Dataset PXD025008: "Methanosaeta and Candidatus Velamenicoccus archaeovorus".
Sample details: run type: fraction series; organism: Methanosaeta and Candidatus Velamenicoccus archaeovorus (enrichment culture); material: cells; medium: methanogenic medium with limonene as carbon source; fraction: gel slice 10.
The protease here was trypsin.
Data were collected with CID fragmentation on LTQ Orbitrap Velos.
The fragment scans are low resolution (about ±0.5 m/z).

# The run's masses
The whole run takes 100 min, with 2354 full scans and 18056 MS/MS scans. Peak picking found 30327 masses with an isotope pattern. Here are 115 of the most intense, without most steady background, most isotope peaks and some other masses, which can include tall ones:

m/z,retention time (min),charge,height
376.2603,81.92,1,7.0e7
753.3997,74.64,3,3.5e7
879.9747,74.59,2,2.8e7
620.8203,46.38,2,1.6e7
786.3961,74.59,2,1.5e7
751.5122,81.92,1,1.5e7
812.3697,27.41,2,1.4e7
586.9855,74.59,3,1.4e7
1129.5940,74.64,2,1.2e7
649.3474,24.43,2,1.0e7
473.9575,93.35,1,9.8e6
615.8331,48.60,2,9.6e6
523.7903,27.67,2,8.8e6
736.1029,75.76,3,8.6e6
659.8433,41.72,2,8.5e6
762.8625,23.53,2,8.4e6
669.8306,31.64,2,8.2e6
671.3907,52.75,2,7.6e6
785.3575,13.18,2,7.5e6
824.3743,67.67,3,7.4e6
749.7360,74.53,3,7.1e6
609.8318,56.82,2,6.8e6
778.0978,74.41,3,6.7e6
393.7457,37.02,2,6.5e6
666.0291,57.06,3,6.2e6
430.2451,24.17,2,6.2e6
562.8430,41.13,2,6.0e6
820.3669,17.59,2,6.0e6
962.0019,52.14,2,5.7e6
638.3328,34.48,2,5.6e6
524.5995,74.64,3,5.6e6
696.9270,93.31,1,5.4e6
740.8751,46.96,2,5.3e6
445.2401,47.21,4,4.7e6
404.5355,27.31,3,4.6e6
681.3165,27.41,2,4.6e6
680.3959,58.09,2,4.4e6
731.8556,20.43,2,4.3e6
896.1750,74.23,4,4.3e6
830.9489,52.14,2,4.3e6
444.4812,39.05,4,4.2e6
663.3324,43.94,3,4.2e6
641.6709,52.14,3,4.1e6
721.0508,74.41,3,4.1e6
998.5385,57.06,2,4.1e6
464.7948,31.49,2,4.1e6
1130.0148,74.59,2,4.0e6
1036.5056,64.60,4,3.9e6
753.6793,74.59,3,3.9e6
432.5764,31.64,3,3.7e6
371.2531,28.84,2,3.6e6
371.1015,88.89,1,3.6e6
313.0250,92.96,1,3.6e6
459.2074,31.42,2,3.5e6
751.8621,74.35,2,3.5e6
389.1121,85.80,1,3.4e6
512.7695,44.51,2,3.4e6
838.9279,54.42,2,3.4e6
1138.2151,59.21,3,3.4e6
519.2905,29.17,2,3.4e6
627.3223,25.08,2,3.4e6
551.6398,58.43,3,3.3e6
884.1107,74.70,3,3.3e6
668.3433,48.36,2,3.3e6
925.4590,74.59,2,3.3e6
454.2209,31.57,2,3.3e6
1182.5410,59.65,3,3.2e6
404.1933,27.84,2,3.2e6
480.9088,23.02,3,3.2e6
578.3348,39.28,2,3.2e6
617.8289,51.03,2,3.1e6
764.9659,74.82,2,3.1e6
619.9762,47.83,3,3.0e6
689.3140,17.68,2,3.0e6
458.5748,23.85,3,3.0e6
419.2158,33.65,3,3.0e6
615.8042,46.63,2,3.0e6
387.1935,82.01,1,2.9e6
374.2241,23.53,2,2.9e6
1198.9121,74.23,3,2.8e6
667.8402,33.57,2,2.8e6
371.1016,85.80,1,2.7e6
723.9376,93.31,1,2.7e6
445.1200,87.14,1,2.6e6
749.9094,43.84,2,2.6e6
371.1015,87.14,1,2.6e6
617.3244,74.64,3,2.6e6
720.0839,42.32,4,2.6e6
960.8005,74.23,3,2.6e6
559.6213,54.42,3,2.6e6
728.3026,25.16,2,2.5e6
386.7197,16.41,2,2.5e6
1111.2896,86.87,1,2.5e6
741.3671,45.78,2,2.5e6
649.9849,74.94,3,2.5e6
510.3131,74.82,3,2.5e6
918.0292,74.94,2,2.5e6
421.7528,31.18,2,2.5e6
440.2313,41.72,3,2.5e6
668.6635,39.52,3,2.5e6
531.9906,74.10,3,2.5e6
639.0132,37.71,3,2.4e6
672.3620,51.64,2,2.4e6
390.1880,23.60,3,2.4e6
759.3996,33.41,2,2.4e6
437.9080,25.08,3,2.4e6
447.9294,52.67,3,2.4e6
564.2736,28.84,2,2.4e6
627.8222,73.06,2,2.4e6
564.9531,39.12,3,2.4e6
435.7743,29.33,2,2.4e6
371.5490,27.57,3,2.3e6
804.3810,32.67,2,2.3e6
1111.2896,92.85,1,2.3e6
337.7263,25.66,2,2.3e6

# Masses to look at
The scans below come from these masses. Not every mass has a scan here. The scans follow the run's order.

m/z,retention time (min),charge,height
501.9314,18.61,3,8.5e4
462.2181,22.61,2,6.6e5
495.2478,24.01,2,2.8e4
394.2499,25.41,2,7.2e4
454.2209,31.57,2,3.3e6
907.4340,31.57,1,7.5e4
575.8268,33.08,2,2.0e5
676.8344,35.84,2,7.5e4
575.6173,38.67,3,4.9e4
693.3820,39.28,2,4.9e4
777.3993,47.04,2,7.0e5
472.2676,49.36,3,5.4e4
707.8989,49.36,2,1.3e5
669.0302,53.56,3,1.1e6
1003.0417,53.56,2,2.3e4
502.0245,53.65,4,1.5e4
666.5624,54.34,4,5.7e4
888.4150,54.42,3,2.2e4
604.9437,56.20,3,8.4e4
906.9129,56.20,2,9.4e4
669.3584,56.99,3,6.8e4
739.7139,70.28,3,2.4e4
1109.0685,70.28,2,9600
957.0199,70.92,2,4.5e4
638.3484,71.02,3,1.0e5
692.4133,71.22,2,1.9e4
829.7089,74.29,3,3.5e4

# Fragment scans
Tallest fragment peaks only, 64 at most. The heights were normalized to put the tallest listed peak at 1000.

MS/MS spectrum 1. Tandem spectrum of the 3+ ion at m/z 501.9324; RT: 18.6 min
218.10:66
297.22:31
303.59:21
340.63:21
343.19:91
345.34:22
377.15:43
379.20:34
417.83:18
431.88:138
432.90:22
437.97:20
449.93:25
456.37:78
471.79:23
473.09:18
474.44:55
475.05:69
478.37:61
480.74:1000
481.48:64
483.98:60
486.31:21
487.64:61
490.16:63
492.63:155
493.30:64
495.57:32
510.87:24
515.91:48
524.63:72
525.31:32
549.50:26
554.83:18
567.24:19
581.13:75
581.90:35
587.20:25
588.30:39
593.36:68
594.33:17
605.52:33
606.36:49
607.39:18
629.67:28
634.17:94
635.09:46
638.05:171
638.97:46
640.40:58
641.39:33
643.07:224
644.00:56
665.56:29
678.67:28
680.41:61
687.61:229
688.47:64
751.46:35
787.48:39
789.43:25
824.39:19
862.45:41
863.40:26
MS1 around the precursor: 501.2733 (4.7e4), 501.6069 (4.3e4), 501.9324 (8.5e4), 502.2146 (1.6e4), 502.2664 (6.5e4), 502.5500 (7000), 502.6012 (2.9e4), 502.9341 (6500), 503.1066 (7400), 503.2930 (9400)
Likeliest peptide: HAGVIQM[Oxidation]ASHLPAR
Confidence in the match: almost certain, 99%
Peak labels: 343.19 is y3, 478.37 is b5, 588.30 is b6-H2O, 593.36 is y5, 594.33 is y5 iso1, 606.36 is b6, 607.39 is b6 iso1, 680.41 is y6, 751.46 is y7, 824.39 is b8

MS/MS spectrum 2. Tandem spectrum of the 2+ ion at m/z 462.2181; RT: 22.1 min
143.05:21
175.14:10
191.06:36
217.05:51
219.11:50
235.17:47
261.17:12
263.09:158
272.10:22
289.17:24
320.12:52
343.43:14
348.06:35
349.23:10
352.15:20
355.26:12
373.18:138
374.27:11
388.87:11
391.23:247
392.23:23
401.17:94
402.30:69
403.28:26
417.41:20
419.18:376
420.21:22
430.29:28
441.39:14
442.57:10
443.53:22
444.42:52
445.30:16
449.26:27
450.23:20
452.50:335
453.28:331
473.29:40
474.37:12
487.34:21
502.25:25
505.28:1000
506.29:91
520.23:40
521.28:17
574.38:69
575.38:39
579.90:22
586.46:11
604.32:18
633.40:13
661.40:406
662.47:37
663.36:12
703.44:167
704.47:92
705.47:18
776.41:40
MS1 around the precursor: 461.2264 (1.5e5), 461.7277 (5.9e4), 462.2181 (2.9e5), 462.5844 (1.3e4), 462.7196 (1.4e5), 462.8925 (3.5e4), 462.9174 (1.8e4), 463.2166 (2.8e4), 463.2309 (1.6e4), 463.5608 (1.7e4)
Likeliest peptide: FDGVPM[Oxidation]GGK
Confidence in the match: almost certain, 98%
Peak labels: 235.17 is a2, 261.17 is y3, 263.09 is b2, 320.12 is b3, 391.23 is a4 or y4-NH3, 401.17 is b4-H2O, 419.18 is b4, 420.21 is b4 iso1, 505.28 is y5, 506.29 is y5 iso1, 661.40 is y7, 662.47 is y7 iso1, 776.41 is y8

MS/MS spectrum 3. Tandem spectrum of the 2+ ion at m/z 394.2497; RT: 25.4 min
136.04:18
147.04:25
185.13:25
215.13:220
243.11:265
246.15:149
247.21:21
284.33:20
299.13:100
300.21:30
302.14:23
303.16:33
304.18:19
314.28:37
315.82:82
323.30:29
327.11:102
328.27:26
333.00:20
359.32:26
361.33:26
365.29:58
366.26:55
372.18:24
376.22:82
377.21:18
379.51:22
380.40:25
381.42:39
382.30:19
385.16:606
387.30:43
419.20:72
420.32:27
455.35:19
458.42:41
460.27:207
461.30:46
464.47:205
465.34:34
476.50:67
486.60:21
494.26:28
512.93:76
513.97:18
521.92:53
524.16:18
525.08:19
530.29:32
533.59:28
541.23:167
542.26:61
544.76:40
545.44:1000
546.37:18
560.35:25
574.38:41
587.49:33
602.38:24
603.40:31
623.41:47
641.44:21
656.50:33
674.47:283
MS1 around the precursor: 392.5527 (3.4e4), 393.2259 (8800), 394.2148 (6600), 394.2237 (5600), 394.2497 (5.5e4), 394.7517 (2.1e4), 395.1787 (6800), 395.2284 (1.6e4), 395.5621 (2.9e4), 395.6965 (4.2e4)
Likeliest peptide: IESVLVK
Confidence in the match: highly likely, 90%
Peak labels: 147.04 is y1, 215.13 is a2, 243.11 is b2, 246.15 is y2, 302.14 is a3, 359.32 is y3, 385.16 is p-H2O(2+), 458.42 is y4, 545.44 is y5, 546.37 is y5 iso1, 623.41 is b6-H2O, 641.44 is b6, 656.50 is y6-H2O, 674.47 is y6

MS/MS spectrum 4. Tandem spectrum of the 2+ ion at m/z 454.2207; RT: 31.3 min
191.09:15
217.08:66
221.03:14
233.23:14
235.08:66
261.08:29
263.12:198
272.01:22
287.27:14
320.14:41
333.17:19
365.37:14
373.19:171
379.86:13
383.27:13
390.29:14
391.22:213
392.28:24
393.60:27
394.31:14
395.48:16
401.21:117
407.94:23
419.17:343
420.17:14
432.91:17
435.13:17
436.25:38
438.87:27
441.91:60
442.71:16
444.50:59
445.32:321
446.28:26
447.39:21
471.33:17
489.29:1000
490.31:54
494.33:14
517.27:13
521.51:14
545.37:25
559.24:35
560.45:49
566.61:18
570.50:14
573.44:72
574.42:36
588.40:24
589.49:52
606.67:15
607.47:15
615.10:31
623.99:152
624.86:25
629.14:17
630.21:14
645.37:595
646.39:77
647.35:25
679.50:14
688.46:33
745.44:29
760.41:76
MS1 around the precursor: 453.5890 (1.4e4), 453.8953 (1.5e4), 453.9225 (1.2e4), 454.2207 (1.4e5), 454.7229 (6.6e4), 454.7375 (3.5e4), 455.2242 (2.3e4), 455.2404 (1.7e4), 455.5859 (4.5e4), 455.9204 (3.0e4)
Compared with scan 2, the neutral mass is about 15.99 Da lighter. The peaks in common include that scan's b2, b3, b4 and y3. Shifted by that mass: scan 2's y5 to 489.29, y7 to 645.37, y8 to 760.41.
Likeliest peptide: FDGVPMGGK
Confidence in the match: almost certain, 99%
Peak labels: 235.08 is a2, 261.08 is y3, 263.12 is b2, 320.14 is b3, 391.22 is a4, 401.21 is b4-H2O, 419.17 is b4, 420.17 is b4 iso1, 445.32 is p-H2O(2+), 489.29 is y5, 490.31 is y5 iso1, 588.40 is y6, 645.37 is y7, 646.39 is y7 iso1, 647.35 is b6, 760.41 is y8

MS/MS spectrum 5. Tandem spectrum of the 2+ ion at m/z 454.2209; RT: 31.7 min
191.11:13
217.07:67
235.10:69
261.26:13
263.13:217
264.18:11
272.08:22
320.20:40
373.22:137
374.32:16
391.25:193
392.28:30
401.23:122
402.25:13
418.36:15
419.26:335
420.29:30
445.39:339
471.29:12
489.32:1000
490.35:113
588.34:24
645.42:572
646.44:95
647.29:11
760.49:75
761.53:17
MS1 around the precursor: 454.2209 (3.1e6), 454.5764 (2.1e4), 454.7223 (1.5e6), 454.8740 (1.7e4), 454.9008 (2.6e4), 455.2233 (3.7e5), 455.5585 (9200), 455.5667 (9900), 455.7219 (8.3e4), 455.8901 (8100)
Same precursor as scan 4 and at about the same time. Shared peaks include that scan's b2, b3, b4, y3, y5, y6, y7 and y8.
Likeliest peptide: FDGVPMGGK
Confidence in the match: almost certain, 99%
Peak labels: 235.10 is a2, 261.26 is y3, 263.13 is b2, 320.20 is b3, 391.25 is a4, 401.23 is b4-H2O, 419.26 is b4, 420.29 is b4 iso1, 445.39 is p-H2O(2+), 489.32 is y5, 490.35 is y5 iso1, 588.34 is y6, 645.42 is y7, 646.44 is y7 iso1, 760.49 is y8

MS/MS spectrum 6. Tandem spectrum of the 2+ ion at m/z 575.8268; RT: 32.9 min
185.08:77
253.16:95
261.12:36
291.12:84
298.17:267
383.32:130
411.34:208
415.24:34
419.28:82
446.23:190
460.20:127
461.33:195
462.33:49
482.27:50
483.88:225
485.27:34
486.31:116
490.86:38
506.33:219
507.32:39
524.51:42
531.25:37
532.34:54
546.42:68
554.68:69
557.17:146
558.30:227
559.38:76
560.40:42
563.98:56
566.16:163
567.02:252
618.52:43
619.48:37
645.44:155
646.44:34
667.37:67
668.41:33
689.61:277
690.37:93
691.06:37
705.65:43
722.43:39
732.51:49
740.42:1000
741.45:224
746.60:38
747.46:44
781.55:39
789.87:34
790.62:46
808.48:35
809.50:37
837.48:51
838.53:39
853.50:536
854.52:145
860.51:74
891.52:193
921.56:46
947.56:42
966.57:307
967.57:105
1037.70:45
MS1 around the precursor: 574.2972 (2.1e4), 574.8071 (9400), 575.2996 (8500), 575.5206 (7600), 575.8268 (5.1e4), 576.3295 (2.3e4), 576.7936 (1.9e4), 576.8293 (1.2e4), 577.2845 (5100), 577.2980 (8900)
Likeliest peptide: IAIIYASQSGK
Confidence in the match: almost certain, 99%
Peak labels: 185.08 is b2, 291.12 is y3, 298.17 is b3, 383.32 is a4, 411.34 is b4, 419.28 is y4, 483.88 is y9(2+), 506.33 is y5, 507.32 is y5 iso1, 546.42 is a5, 567.02 is p-H2O(2+), 645.44 is b6, 646.44 is b6 iso1, 722.43 is y7-H2O, 732.51 is b7, 740.42 is y7, 741.45 is y7 iso1, 853.50 is y8, 854.52 is y8 iso1, 860.51 is b8, 947.56 is b9, 966.57 is y9, 967.57 is y9 iso1, 1037.70 is y10

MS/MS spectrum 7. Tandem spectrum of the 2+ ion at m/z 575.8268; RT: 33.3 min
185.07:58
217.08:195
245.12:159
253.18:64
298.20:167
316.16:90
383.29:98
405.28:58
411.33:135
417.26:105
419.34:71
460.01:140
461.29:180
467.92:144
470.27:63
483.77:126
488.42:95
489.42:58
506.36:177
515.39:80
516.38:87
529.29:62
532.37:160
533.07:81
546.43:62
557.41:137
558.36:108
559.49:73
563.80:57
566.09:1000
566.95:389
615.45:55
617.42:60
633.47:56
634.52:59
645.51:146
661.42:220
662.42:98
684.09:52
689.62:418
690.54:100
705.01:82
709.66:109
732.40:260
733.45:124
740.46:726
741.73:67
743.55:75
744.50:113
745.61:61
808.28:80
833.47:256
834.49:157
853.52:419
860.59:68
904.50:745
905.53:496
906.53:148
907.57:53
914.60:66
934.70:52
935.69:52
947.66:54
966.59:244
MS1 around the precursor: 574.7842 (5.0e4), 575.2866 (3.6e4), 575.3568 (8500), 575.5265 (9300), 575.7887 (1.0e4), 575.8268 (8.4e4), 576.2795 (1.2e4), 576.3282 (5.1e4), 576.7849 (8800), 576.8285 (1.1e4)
Same precursor as scan 6 and at about the same time. The peaks in common include that scan's b8, b9, y4, y5, y7, y8, y9 and y9(2+).
Likeliest peptide: IAIIYASQSGK
Confidence in the match: almost certain, 99%
Peak labels: 185.07 is b2, 298.20 is b3, 383.29 is a4, 411.33 is b4, 419.34 is y4, 483.77 is y9(2+), 506.36 is y5, 546.43 is a5, 617.42 is a6, 645.51 is b6, 732.40 is b7, 733.45 is b7 iso1, 740.46 is y7, 853.52 is y8, 860.59 is b8, 947.66 is b9, 966.59 is y9

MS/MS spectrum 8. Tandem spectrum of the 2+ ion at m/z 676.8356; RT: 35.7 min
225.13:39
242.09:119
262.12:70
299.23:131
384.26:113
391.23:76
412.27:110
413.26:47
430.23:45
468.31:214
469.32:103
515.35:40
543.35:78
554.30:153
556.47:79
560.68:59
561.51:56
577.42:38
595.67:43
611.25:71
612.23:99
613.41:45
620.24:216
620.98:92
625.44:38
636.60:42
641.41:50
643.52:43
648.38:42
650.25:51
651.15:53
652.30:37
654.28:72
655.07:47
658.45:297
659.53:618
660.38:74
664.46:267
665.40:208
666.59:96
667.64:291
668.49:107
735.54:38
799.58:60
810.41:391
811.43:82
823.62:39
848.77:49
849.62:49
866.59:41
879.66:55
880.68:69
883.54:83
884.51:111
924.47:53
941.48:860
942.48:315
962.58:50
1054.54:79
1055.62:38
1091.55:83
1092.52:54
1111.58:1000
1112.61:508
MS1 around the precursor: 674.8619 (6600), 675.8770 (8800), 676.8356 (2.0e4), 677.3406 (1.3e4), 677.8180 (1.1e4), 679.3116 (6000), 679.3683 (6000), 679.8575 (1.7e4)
Likeliest peptide: IQGIMQQYESR
Confidence in the match: almost certain, 99%
Peak labels: 225.13 is b2-NH3, 242.09 is b2, 262.12 is y2, 299.23 is b3, 384.26 is a4, 391.23 is y3, 412.27 is b4, 515.35 is a5, 543.35 is b5, 554.30 is y4, 556.47 is y9(2+), 620.24 is y10(2+), 654.28 is b6-NH3, 667.64 is p-H2O(2+), 799.58 is b7, 810.41 is y6, 811.43 is y6 iso1, 924.47 is y7-NH3, 941.48 is y7, 942.48 is y7 iso1, 962.58 is b8, 1054.54 is y8, 1055.62 is y8 iso1, 1091.55 is b9, 1092.52 is b9 iso1, 1111.58 is y9, 1112.61 is y9 iso1

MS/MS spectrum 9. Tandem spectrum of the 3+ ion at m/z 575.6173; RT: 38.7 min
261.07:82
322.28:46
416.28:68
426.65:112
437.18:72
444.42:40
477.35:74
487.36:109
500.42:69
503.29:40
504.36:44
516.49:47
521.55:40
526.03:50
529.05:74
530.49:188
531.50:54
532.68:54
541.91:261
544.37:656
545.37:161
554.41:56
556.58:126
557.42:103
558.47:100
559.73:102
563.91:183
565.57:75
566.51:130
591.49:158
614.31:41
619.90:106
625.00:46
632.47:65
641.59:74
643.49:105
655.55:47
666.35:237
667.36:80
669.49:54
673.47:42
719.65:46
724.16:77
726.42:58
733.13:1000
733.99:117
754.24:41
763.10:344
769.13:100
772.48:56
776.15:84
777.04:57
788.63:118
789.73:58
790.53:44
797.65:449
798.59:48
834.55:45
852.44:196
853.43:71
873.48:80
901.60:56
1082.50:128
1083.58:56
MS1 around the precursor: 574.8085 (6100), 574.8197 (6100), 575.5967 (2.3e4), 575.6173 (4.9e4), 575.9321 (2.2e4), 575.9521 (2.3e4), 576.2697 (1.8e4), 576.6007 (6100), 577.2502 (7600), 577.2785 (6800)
Likeliest peptide: MESEHPIEEVGAQLR
Confidence in the match: highly likely, 90%
Peak labels: 261.07 is b2, 416.28 is y3, 487.36 is y4, 541.91 is b9(2+), 544.37 is y5, 545.37 is y5 iso1, 556.58 is y10(2+), 591.49 is b10(2+), 614.31 is b5, 619.90 is b11(2+), 625.00 is y11(2+), 643.49 is y6, 655.55 is b12(2+), 733.13 is y13(2+), 772.48 is y7, 776.15 is b14(2+), 788.63 is y14-H2O(2+), 797.65 is y14(2+), 901.60 is y8, 1082.50 is b9, 1083.58 is b9 iso1

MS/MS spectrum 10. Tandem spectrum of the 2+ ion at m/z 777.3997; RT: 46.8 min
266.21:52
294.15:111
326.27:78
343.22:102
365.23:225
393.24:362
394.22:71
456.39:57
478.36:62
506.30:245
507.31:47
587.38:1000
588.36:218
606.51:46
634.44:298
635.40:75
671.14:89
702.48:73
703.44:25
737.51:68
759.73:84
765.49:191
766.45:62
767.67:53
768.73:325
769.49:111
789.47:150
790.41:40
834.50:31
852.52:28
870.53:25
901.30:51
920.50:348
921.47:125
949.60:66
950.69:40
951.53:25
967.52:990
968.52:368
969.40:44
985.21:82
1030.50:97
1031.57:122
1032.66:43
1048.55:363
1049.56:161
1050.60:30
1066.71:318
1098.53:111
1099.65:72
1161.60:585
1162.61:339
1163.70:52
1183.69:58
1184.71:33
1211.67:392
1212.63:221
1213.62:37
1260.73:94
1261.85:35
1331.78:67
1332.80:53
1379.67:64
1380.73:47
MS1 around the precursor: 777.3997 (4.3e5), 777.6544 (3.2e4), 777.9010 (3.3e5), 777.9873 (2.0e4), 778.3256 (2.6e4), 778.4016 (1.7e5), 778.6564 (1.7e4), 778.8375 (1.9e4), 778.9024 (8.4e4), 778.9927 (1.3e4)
Likeliest peptide: no confident match

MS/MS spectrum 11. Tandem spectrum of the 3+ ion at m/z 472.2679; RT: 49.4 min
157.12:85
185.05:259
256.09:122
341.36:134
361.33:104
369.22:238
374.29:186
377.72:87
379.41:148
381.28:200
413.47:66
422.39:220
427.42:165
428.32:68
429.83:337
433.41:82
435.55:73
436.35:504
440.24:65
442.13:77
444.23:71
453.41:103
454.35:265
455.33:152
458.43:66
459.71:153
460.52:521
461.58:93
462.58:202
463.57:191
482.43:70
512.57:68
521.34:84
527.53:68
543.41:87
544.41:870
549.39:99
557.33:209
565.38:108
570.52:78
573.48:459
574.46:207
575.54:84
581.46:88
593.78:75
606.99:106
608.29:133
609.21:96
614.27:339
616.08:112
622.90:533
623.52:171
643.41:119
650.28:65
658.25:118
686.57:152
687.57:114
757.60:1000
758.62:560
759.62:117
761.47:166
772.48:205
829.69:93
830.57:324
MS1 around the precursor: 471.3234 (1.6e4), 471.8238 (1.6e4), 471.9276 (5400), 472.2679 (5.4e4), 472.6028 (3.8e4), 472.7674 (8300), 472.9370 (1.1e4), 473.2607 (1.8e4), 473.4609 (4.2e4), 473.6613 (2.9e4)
Likeliest peptide: GIDTAVTNVGLLNK
Confidence in the match: almost certain, 99%
Peak labels: 369.22 is b4-H2O, 374.29 is y3, 379.41 is y7(2+), 427.42 is b9-H2O(2+), 429.83 is y8(2+), 436.35 is b9(2+), 440.24 is b5-H2O, 458.43 is b5, 512.57 is b11-H2O(2+), 521.34 is b11(2+), 544.41 is y5, 557.33 is b6, 565.38 is y11(2+), 622.90 is y12(2+), 643.41 is y6, 757.60 is y7, 758.62 is y7 iso1, 772.48 is b8

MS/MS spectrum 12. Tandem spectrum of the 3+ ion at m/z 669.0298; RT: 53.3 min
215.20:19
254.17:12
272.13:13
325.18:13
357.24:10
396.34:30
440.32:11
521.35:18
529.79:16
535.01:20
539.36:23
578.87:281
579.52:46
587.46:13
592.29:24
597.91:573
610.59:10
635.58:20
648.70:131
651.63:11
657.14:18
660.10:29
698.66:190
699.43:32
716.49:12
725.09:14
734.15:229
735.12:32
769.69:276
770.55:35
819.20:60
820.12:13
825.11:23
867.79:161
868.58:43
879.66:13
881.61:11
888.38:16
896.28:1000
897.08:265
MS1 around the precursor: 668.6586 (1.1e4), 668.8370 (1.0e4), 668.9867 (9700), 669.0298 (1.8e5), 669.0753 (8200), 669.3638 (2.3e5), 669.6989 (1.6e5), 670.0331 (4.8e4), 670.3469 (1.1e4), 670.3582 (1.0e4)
Likeliest peptide: TLGPVAAPTEVHFVNDLPK
Confidence in the match: almost certain, 99%
Peak labels: 535.01 is y9(2+), 539.36 is b6, 597.91 is y17(3+), 635.58 is y18(3+), 698.66 is y12(2+), 734.15 is y13(2+), 769.69 is y14(2+), 819.20 is y15(2+), 825.11 is b16(2+), 867.79 is y16(2+), 896.28 is y17(2+)

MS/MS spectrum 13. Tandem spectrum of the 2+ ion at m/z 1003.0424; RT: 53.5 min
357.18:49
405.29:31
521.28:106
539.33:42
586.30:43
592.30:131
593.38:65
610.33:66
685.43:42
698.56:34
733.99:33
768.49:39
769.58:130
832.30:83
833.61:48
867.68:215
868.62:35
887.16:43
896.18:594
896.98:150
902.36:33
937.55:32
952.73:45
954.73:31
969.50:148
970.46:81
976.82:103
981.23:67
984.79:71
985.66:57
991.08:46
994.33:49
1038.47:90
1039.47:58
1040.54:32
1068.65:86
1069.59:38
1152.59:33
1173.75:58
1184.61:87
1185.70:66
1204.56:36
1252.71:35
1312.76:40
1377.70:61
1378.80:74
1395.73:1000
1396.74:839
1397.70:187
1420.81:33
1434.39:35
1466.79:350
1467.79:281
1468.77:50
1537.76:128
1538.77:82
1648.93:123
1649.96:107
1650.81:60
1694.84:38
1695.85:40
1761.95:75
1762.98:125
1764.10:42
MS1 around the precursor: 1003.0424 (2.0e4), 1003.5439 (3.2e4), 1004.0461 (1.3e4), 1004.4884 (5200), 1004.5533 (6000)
The same neutral mass as scan 12, in a different charge state and at about the same time. The peaks in common include scan 12's b6, y12(2+), y13(2+), y14(2+), y16(2+) and y17(2+).
Likeliest peptide: TLGPVAAPTEVHFVNDLPK
Confidence in the match: almost certain, 99%
Peak labels: 357.18 is y3, 521.28 is b6-H2O, 539.33 is b6, 586.30 is y5, 592.30 is b7-H2O, 610.33 is b7, 685.43 is y6, 698.56 is y12(2+), 733.99 is y13(2+), 769.58 is y14(2+), 832.30 is y7, 867.68 is y16(2+), 896.18 is y17(2+), 937.55 is b10, 969.50 is y8, 970.46 is y8 iso1, 1068.65 is y9, 1069.59 is y9 iso1, 1173.75 is b12, 1377.70 is y12-H2O, 1378.80 is y12-NH3, 1395.73 is y12, 1396.74 is y12 iso1, 1466.79 is y13, 1467.79 is y13 iso1, 1537.76 is y14, 1538.77 is y14 iso1, 1648.93 is b16, 1649.96 is b16 iso1, 1761.95 is b17

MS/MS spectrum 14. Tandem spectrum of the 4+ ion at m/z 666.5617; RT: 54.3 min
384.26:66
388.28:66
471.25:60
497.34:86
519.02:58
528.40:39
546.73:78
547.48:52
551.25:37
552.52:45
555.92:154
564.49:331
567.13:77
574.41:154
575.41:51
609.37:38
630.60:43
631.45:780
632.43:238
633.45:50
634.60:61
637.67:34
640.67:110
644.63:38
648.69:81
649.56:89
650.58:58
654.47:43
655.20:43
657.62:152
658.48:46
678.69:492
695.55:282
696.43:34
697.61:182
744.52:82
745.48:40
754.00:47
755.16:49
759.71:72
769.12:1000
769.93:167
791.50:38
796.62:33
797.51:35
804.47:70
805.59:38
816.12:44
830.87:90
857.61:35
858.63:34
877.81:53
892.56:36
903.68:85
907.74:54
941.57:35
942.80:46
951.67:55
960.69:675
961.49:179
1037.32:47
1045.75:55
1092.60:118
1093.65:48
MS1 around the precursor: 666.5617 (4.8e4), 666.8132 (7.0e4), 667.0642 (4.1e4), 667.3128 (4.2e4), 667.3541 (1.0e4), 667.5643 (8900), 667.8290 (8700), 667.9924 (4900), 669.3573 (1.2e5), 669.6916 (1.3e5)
Likeliest peptide: SIEMHHEEVPEAFPGDNIGWNVR
Confidence in the match: almost certain, 99%
Peak labels: 388.28 is y3, 497.34 is b8(2+), 564.49 is b15(3+) or y10(2+), 574.41 is y4, 575.41 is y4 iso1, 631.45 is y5, 632.43 is y5 iso1, 678.69 is b18(3+), 695.55 is b12(2+), 697.61 is b19(3+), 744.52 is y6, 745.48 is y6 iso1, 769.12 is b13(2+), 830.87 is b22(3+), 903.68 is b16(2+), 960.69 is b17(2+), 1045.75 is b19(2+), 1092.60 is b9, 1093.65 is b9 iso1

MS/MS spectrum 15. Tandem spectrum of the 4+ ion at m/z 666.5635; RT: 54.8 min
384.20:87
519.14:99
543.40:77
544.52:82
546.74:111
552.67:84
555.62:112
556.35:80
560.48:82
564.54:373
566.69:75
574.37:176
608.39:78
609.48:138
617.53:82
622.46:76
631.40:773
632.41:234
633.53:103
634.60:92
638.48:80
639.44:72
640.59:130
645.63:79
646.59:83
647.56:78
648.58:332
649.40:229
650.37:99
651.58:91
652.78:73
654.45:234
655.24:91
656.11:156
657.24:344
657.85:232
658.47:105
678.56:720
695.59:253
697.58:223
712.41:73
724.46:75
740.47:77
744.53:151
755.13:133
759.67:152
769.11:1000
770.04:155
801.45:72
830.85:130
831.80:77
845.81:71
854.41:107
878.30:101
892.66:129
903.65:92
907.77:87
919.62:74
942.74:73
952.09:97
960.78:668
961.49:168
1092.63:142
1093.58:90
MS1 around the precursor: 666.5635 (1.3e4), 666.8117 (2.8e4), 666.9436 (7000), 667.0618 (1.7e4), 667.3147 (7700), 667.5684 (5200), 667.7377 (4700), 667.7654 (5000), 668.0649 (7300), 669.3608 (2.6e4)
Same precursor as scan 14 and at about the same time. Recurring here: that scan's b12(2+), b13(2+), b16(2+), b17(2+), b18(3+), y4, y5 and y6.
Likeliest peptide: SIEMHHEEVPEAFPGDNIGWNVR
Confidence in the match: highly likely, 90%
Peak labels: 556.35 is y4-H2O, 564.54 is b15(3+) or y10(2+), 574.37 is y4, 631.40 is y5, 632.41 is y5 iso1, 678.56 is b18(3+), 695.59 is b12(2+), 744.53 is y6, 769.11 is b13(2+), 845.81 is b15(2+), 903.65 is b16(2+), 960.78 is b17(2+), 1092.63 is b9, 1093.58 is b9 iso1

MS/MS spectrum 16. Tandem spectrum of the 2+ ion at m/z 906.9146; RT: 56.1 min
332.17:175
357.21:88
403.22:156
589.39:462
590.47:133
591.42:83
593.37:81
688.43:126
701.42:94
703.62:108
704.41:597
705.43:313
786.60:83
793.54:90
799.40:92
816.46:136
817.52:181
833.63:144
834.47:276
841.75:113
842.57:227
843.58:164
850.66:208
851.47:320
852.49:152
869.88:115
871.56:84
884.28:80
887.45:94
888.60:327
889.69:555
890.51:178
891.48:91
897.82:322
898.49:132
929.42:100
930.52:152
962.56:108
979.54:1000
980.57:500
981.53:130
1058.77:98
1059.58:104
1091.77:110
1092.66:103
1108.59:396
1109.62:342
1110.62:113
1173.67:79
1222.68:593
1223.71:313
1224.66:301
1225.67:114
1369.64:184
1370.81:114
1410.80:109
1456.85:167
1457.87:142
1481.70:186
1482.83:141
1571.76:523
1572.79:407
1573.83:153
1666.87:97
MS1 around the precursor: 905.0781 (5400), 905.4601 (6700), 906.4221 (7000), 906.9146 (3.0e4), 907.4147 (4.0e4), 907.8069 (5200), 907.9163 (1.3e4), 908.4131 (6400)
Likeliest peptide: IQDSFNEAGFDWAGQK
Confidence in the match: almost certain, 99%
Peak labels: 332.17 is y3, 357.21 is b3, 403.22 is y4, 589.39 is y5, 590.47 is y5 iso1, 688.43 is b6-NH3, 704.41 is y6, 786.60 is y14(2+), 816.46 is b7-H2O, 817.52 is b7-NH3, 834.47 is b7, 850.66 is y15(2+), 851.47 is y7, 852.49 is y7 iso1, 887.45 is b8-H2O, 897.82 is p-H2O(2+), 962.56 is b9 or y9-NH3, 979.54 is y9, 980.57 is y9 iso1, 1108.59 is y10, 1222.68 is y11, 1223.71 is y11 iso1, 1369.64 is y12, 1370.81 is y12 iso1, 1410.80 is b12, 1456.85 is y13, 1457.87 is y13 iso1, 1481.70 is b13, 1482.83 is b13 iso1, 1571.76 is y14, 1572.79 is y14 iso1, 1666.87 is b15

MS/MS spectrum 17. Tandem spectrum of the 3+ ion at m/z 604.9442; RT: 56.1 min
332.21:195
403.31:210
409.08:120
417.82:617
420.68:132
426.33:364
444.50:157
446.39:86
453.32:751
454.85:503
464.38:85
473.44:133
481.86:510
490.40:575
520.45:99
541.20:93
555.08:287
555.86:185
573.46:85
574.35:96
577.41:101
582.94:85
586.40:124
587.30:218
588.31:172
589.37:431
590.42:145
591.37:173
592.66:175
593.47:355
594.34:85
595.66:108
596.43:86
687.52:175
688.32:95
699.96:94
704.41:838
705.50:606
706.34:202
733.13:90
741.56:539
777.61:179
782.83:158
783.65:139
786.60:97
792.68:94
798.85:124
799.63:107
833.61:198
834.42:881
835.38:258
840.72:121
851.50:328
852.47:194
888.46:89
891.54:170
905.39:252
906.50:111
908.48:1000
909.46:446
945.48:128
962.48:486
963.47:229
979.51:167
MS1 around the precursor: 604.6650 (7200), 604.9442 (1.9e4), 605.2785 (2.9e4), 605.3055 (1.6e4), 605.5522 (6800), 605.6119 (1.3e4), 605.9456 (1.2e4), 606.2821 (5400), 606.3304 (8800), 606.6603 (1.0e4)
Same neutral mass as scan 16, at another charge and at about the same time. Shared peaks include scan 16's b7, y3, y4, y5, y6, y7, y9 and y14(2+).
Likeliest peptide: IQDSFNEAGFDWAGQK
Confidence in the match: almost certain, 99%
Peak labels: 332.21 is y3, 403.31 is y4, 426.33 is y7(2+) or b4-H2O, 453.32 is b8(2+), 454.85 is y8(2+), 481.86 is b9(2+), 490.40 is y9(2+), 574.35 is b5-NH3, 589.37 is y5, 590.42 is y5 iso1, 591.37 is b5, 704.41 is y6, 741.56 is b13(2+), 786.60 is y14(2+), 834.42 is b7, 835.38 is b7 iso1, 851.50 is y7, 852.47 is y7 iso1, 905.39 is b8, 906.50 is b8 iso1, 908.48 is y8, 909.46 is y8 iso1, 962.48 is b9, 963.47 is b9 iso1, 979.51 is y9

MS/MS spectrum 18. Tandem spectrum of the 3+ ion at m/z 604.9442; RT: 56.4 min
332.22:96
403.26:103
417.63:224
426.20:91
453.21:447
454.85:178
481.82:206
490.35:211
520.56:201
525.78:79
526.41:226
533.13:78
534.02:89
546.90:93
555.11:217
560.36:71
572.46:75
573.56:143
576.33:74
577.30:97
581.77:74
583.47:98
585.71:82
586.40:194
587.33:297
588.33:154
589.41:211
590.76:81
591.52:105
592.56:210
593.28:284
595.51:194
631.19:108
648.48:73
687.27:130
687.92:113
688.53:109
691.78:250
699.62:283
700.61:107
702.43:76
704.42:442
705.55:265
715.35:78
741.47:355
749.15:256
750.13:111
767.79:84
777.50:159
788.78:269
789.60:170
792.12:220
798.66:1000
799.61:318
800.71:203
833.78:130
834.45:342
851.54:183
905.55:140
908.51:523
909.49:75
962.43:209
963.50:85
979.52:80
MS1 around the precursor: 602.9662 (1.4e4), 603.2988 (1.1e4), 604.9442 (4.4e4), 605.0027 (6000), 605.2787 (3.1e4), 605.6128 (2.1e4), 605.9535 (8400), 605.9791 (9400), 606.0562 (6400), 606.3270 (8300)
Same precursor as scan 17 and at about the same time. Recurring here: that scan's y4, y5, y6, y7, y8, y8(2+), y9 and y9(2+).
Likeliest peptide: IQDSFNEAGFDWAGQK
Confidence in the match: almost certain, 99%
Peak labels: 332.22 is y3, 403.26 is y4, 453.21 is b8(2+), 454.85 is y8(2+), 490.35 is y9(2+), 572.46 is y5-NH3, 589.41 is y5, 704.42 is y6, 705.55 is y6 iso1, 741.47 is b13(2+), 834.45 is b7, 851.54 is y7, 905.55 is b8, 908.51 is y8, 909.49 is y8 iso1, 962.43 is b9, 963.50 is b9 iso1, 979.52 is y9

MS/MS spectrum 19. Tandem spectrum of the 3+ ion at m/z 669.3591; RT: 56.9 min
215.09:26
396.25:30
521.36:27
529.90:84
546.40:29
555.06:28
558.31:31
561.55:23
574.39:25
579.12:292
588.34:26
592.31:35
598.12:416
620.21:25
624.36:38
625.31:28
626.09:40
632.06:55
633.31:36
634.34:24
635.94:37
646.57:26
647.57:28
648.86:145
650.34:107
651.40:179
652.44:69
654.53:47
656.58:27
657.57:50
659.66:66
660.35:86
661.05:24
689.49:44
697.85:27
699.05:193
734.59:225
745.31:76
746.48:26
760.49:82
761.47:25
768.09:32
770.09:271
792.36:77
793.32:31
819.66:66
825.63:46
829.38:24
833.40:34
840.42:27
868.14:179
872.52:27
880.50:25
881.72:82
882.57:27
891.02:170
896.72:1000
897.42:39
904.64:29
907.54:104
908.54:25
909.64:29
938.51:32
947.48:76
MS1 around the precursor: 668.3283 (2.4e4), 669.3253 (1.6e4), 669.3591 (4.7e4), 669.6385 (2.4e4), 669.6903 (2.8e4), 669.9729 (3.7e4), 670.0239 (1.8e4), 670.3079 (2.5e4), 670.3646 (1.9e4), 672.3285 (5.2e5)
Compared with scan 12, the neutral mass is about 0.99 Da heavier. Shared peaks include scan 12's y12(2+), y13(2+), y14(2+), y16(2+), y17(2+) and y17(3+).
Likeliest peptide: TLGPVAAPTEVHFVN[Deamidated]DLPK
Confidence in the match: highly likely, 90%
Peak labels: 215.09 is b2, 521.36 is b6-H2O, 579.12 is y16(3+), 598.12 is y17(3+), 650.34 is y11(2+), 699.05 is y12(2+), 734.59 is y13(2+), 770.09 is y14(2+), 833.40 is y7, 868.14 is y16(2+), 881.72 is b17(2+), 896.72 is y17(2+)

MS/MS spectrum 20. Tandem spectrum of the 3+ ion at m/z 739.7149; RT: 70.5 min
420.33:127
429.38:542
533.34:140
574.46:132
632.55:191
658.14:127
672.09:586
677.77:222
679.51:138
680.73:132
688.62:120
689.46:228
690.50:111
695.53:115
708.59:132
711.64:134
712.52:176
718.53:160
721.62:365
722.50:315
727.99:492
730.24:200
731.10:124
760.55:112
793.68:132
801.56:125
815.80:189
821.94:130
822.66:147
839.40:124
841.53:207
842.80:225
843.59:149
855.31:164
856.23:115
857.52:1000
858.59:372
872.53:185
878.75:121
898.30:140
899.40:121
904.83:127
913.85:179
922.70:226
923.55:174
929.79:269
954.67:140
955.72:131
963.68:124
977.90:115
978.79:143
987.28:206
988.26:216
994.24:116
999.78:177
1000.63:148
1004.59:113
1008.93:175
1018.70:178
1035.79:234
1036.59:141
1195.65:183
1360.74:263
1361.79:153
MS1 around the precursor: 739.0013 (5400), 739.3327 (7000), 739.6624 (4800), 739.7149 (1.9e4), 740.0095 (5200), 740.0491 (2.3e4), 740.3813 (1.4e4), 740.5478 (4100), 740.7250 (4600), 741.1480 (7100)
Likeliest peptide: LLEGGELEIN[Deamidated]GSFPAGVIGDTK
Confidence in the match: highly likely, 95%
Peak labels: 420.33 is y4, 429.38 is y9(2+), 533.34 is y5, 632.55 is y13(2+) or y6, 672.09 is b13-H2O(2+), 689.46 is y7, 690.50 is y7 iso1, 712.52 is b7, 760.55 is y8, 793.68 is b16(2+), 841.53 is b8, 857.52 is y9, 858.59 is y9 iso1, 954.67 is b9, 1004.59 is y10, 1195.65 is b12-H2O, 1360.74 is b13, 1361.79 is b13 iso1

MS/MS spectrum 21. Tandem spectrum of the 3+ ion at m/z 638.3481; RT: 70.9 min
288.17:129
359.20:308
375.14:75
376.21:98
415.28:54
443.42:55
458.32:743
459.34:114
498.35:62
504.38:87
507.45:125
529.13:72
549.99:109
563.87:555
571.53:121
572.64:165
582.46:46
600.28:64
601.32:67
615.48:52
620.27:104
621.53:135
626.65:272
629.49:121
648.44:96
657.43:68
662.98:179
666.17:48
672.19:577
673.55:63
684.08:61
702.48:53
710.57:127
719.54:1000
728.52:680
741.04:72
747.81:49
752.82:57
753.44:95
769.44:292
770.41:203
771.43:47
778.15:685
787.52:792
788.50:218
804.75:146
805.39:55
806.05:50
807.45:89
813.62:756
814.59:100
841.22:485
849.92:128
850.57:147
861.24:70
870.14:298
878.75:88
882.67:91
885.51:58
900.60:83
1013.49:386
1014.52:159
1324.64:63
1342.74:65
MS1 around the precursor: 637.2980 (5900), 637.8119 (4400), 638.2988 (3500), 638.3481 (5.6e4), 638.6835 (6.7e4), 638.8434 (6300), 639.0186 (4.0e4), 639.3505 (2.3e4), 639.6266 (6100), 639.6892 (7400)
Likeliest peptide: TLAENAGLDQIDTLVALR
Confidence in the match: almost certain, 99%
Peak labels: 288.17 is y2, 359.20 is y3, 415.28 is b4, 443.42 is b9(2+), 458.32 is y4, 459.34 is y4 iso1, 498.35 is b10-H2O(2+), 507.45 is b10(2+), 529.13 is b5, 563.87 is b11(2+), 571.53 is y5, 572.64 is y10(2+), 600.28 is b6, 621.53 is b12(2+), 648.44 is y12-H2O(2+), 662.98 is b13-H2O(2+), 672.19 is b13(2+), 684.08 is y13-H2O(2+), 719.54 is b14-H2O(2+), 728.52 is b14(2+), 741.04 is y14-H2O(2+), 753.44 is b8-NH3, 778.15 is b15(2+), 787.52 is y7, 788.50 is y7 iso1, 813.62 is b16(2+), 849.92 is y16(2+), 870.14 is b17(2+), 885.51 is b9, 900.60 is y8, 1013.49 is b10, 1014.52 is b10 iso1, 1324.64 is b13-H2O, 1342.74 is b13

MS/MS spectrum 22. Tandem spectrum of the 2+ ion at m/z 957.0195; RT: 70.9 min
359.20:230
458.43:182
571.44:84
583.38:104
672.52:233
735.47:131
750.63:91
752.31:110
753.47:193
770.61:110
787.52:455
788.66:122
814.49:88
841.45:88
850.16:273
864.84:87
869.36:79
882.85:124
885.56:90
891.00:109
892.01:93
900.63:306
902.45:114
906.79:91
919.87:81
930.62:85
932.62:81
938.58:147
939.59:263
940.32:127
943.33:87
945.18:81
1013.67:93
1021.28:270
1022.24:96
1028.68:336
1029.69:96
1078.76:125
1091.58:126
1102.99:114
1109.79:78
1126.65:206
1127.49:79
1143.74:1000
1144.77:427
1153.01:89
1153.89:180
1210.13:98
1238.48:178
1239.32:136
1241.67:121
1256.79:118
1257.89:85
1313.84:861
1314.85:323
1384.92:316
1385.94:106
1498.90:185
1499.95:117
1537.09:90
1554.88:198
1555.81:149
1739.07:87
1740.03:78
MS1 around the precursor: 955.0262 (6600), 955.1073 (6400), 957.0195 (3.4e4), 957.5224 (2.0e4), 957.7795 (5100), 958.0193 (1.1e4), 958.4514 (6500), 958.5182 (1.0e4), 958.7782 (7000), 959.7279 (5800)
The same neutral mass as scan 21, in a different charge state and at about the same time. Recurring here: that scan's b9, b10, y3, y4, y5, y7, y8 and y16(2+).
Likeliest peptide: TLAENAGLDQIDTLVALR
Confidence in the match: almost certain, 99%
Peak labels: 359.20 is y3, 458.43 is y4, 571.44 is y5, 583.38 is b6-NH3, 672.52 is y6, 753.47 is b8-NH3, 770.61 is b8, 787.52 is y7, 788.66 is y7 iso1, 814.49 is y15(2+), 850.16 is y16(2+), 885.56 is b9, 900.63 is y8, 906.79 is y17(2+), 1013.67 is b10, 1028.68 is y9, 1029.69 is y9 iso1, 1109.79 is b11-NH3, 1126.65 is b11, 1127.49 is b11 iso1, 1143.74 is y10, 1144.77 is y10 iso1, 1241.67 is b12, 1256.79 is y11, 1257.89 is y11 iso1, 1313.84 is y12, 1314.85 is y12 iso1, 1384.92 is y13, 1385.94 is y13 iso1, 1498.90 is y14, 1499.95 is y14 iso1, 1554.88 is b15, 1555.81 is b15 iso1, 1739.07 is b17, 1740.03 is b17 iso1

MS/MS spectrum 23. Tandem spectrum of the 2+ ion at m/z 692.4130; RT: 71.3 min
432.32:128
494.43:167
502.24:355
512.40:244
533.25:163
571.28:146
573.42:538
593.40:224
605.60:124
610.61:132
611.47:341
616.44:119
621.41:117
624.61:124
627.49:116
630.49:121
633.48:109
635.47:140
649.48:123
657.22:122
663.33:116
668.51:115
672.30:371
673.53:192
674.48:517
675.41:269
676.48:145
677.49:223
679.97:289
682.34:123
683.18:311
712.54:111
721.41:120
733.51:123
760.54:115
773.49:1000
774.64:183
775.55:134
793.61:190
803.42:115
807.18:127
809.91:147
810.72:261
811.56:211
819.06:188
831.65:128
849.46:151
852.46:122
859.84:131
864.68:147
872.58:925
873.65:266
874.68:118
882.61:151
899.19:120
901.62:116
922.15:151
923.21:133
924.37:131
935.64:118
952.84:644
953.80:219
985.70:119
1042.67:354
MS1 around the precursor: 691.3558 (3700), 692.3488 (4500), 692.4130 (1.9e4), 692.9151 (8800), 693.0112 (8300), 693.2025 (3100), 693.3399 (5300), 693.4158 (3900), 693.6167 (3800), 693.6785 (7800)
Likeliest peptide: ELVGLVTVADIVR
Confidence in the match: almost certain, 99%
Peak labels: 494.43 is b5-H2O, 502.24 is y4, 512.40 is b5, 573.42 is y5, 593.40 is b6-H2O, 611.47 is b6, 672.30 is y6, 683.18 is p-H2O(2+), 712.54 is b7, 773.49 is y7, 774.64 is y7 iso1, 872.58 is y8, 873.65 is y8 iso1, 882.61 is b9, 985.70 is y9, 1042.67 is y10

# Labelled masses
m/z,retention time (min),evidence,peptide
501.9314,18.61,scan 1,HAGVIQM[Oxidation]ASHLPAR
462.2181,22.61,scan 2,FDGVPM[Oxidation]GGK
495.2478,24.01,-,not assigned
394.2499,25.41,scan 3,IESVLVK
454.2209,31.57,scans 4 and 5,FDGVPMGGK
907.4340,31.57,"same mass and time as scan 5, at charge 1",FDGVPMGGK
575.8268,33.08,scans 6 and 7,IAIIYASQSGK
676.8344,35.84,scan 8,IQGIMQQYESR
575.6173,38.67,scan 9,MESEHPIEEVGAQLR
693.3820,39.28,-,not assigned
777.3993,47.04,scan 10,not assigned
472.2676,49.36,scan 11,GIDTAVTNVGLLNK
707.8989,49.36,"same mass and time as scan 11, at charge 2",GIDTAVTNVGLLNK
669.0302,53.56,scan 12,TLGPVAAPTEVHFVNDLPK
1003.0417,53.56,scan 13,TLGPVAAPTEVHFVNDLPK
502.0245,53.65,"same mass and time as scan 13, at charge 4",TLGPVAAPTEVHFVNDLPK
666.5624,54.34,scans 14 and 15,SIEMHHEEVPEAFPGDNIGWNVR
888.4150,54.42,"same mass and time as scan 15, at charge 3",SIEMHHEEVPEAFPGDNIGWNVR
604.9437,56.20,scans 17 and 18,IQDSFNEAGFDWAGQK
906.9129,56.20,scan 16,IQDSFNEAGFDWAGQK
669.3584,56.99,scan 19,TLGPVAAPTEVHFVN[Deamidated]DLPK
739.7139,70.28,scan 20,LLEGGELEIN[Deamidated]GSFPAGVIGDTK
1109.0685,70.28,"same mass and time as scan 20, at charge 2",LLEGGELEIN[Deamidated]GSFPAGVIGDTK
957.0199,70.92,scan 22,TLAENAGLDQIDTLVALR
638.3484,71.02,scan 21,TLAENAGLDQIDTLVALR
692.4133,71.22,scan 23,ELVGLVTVADIVR
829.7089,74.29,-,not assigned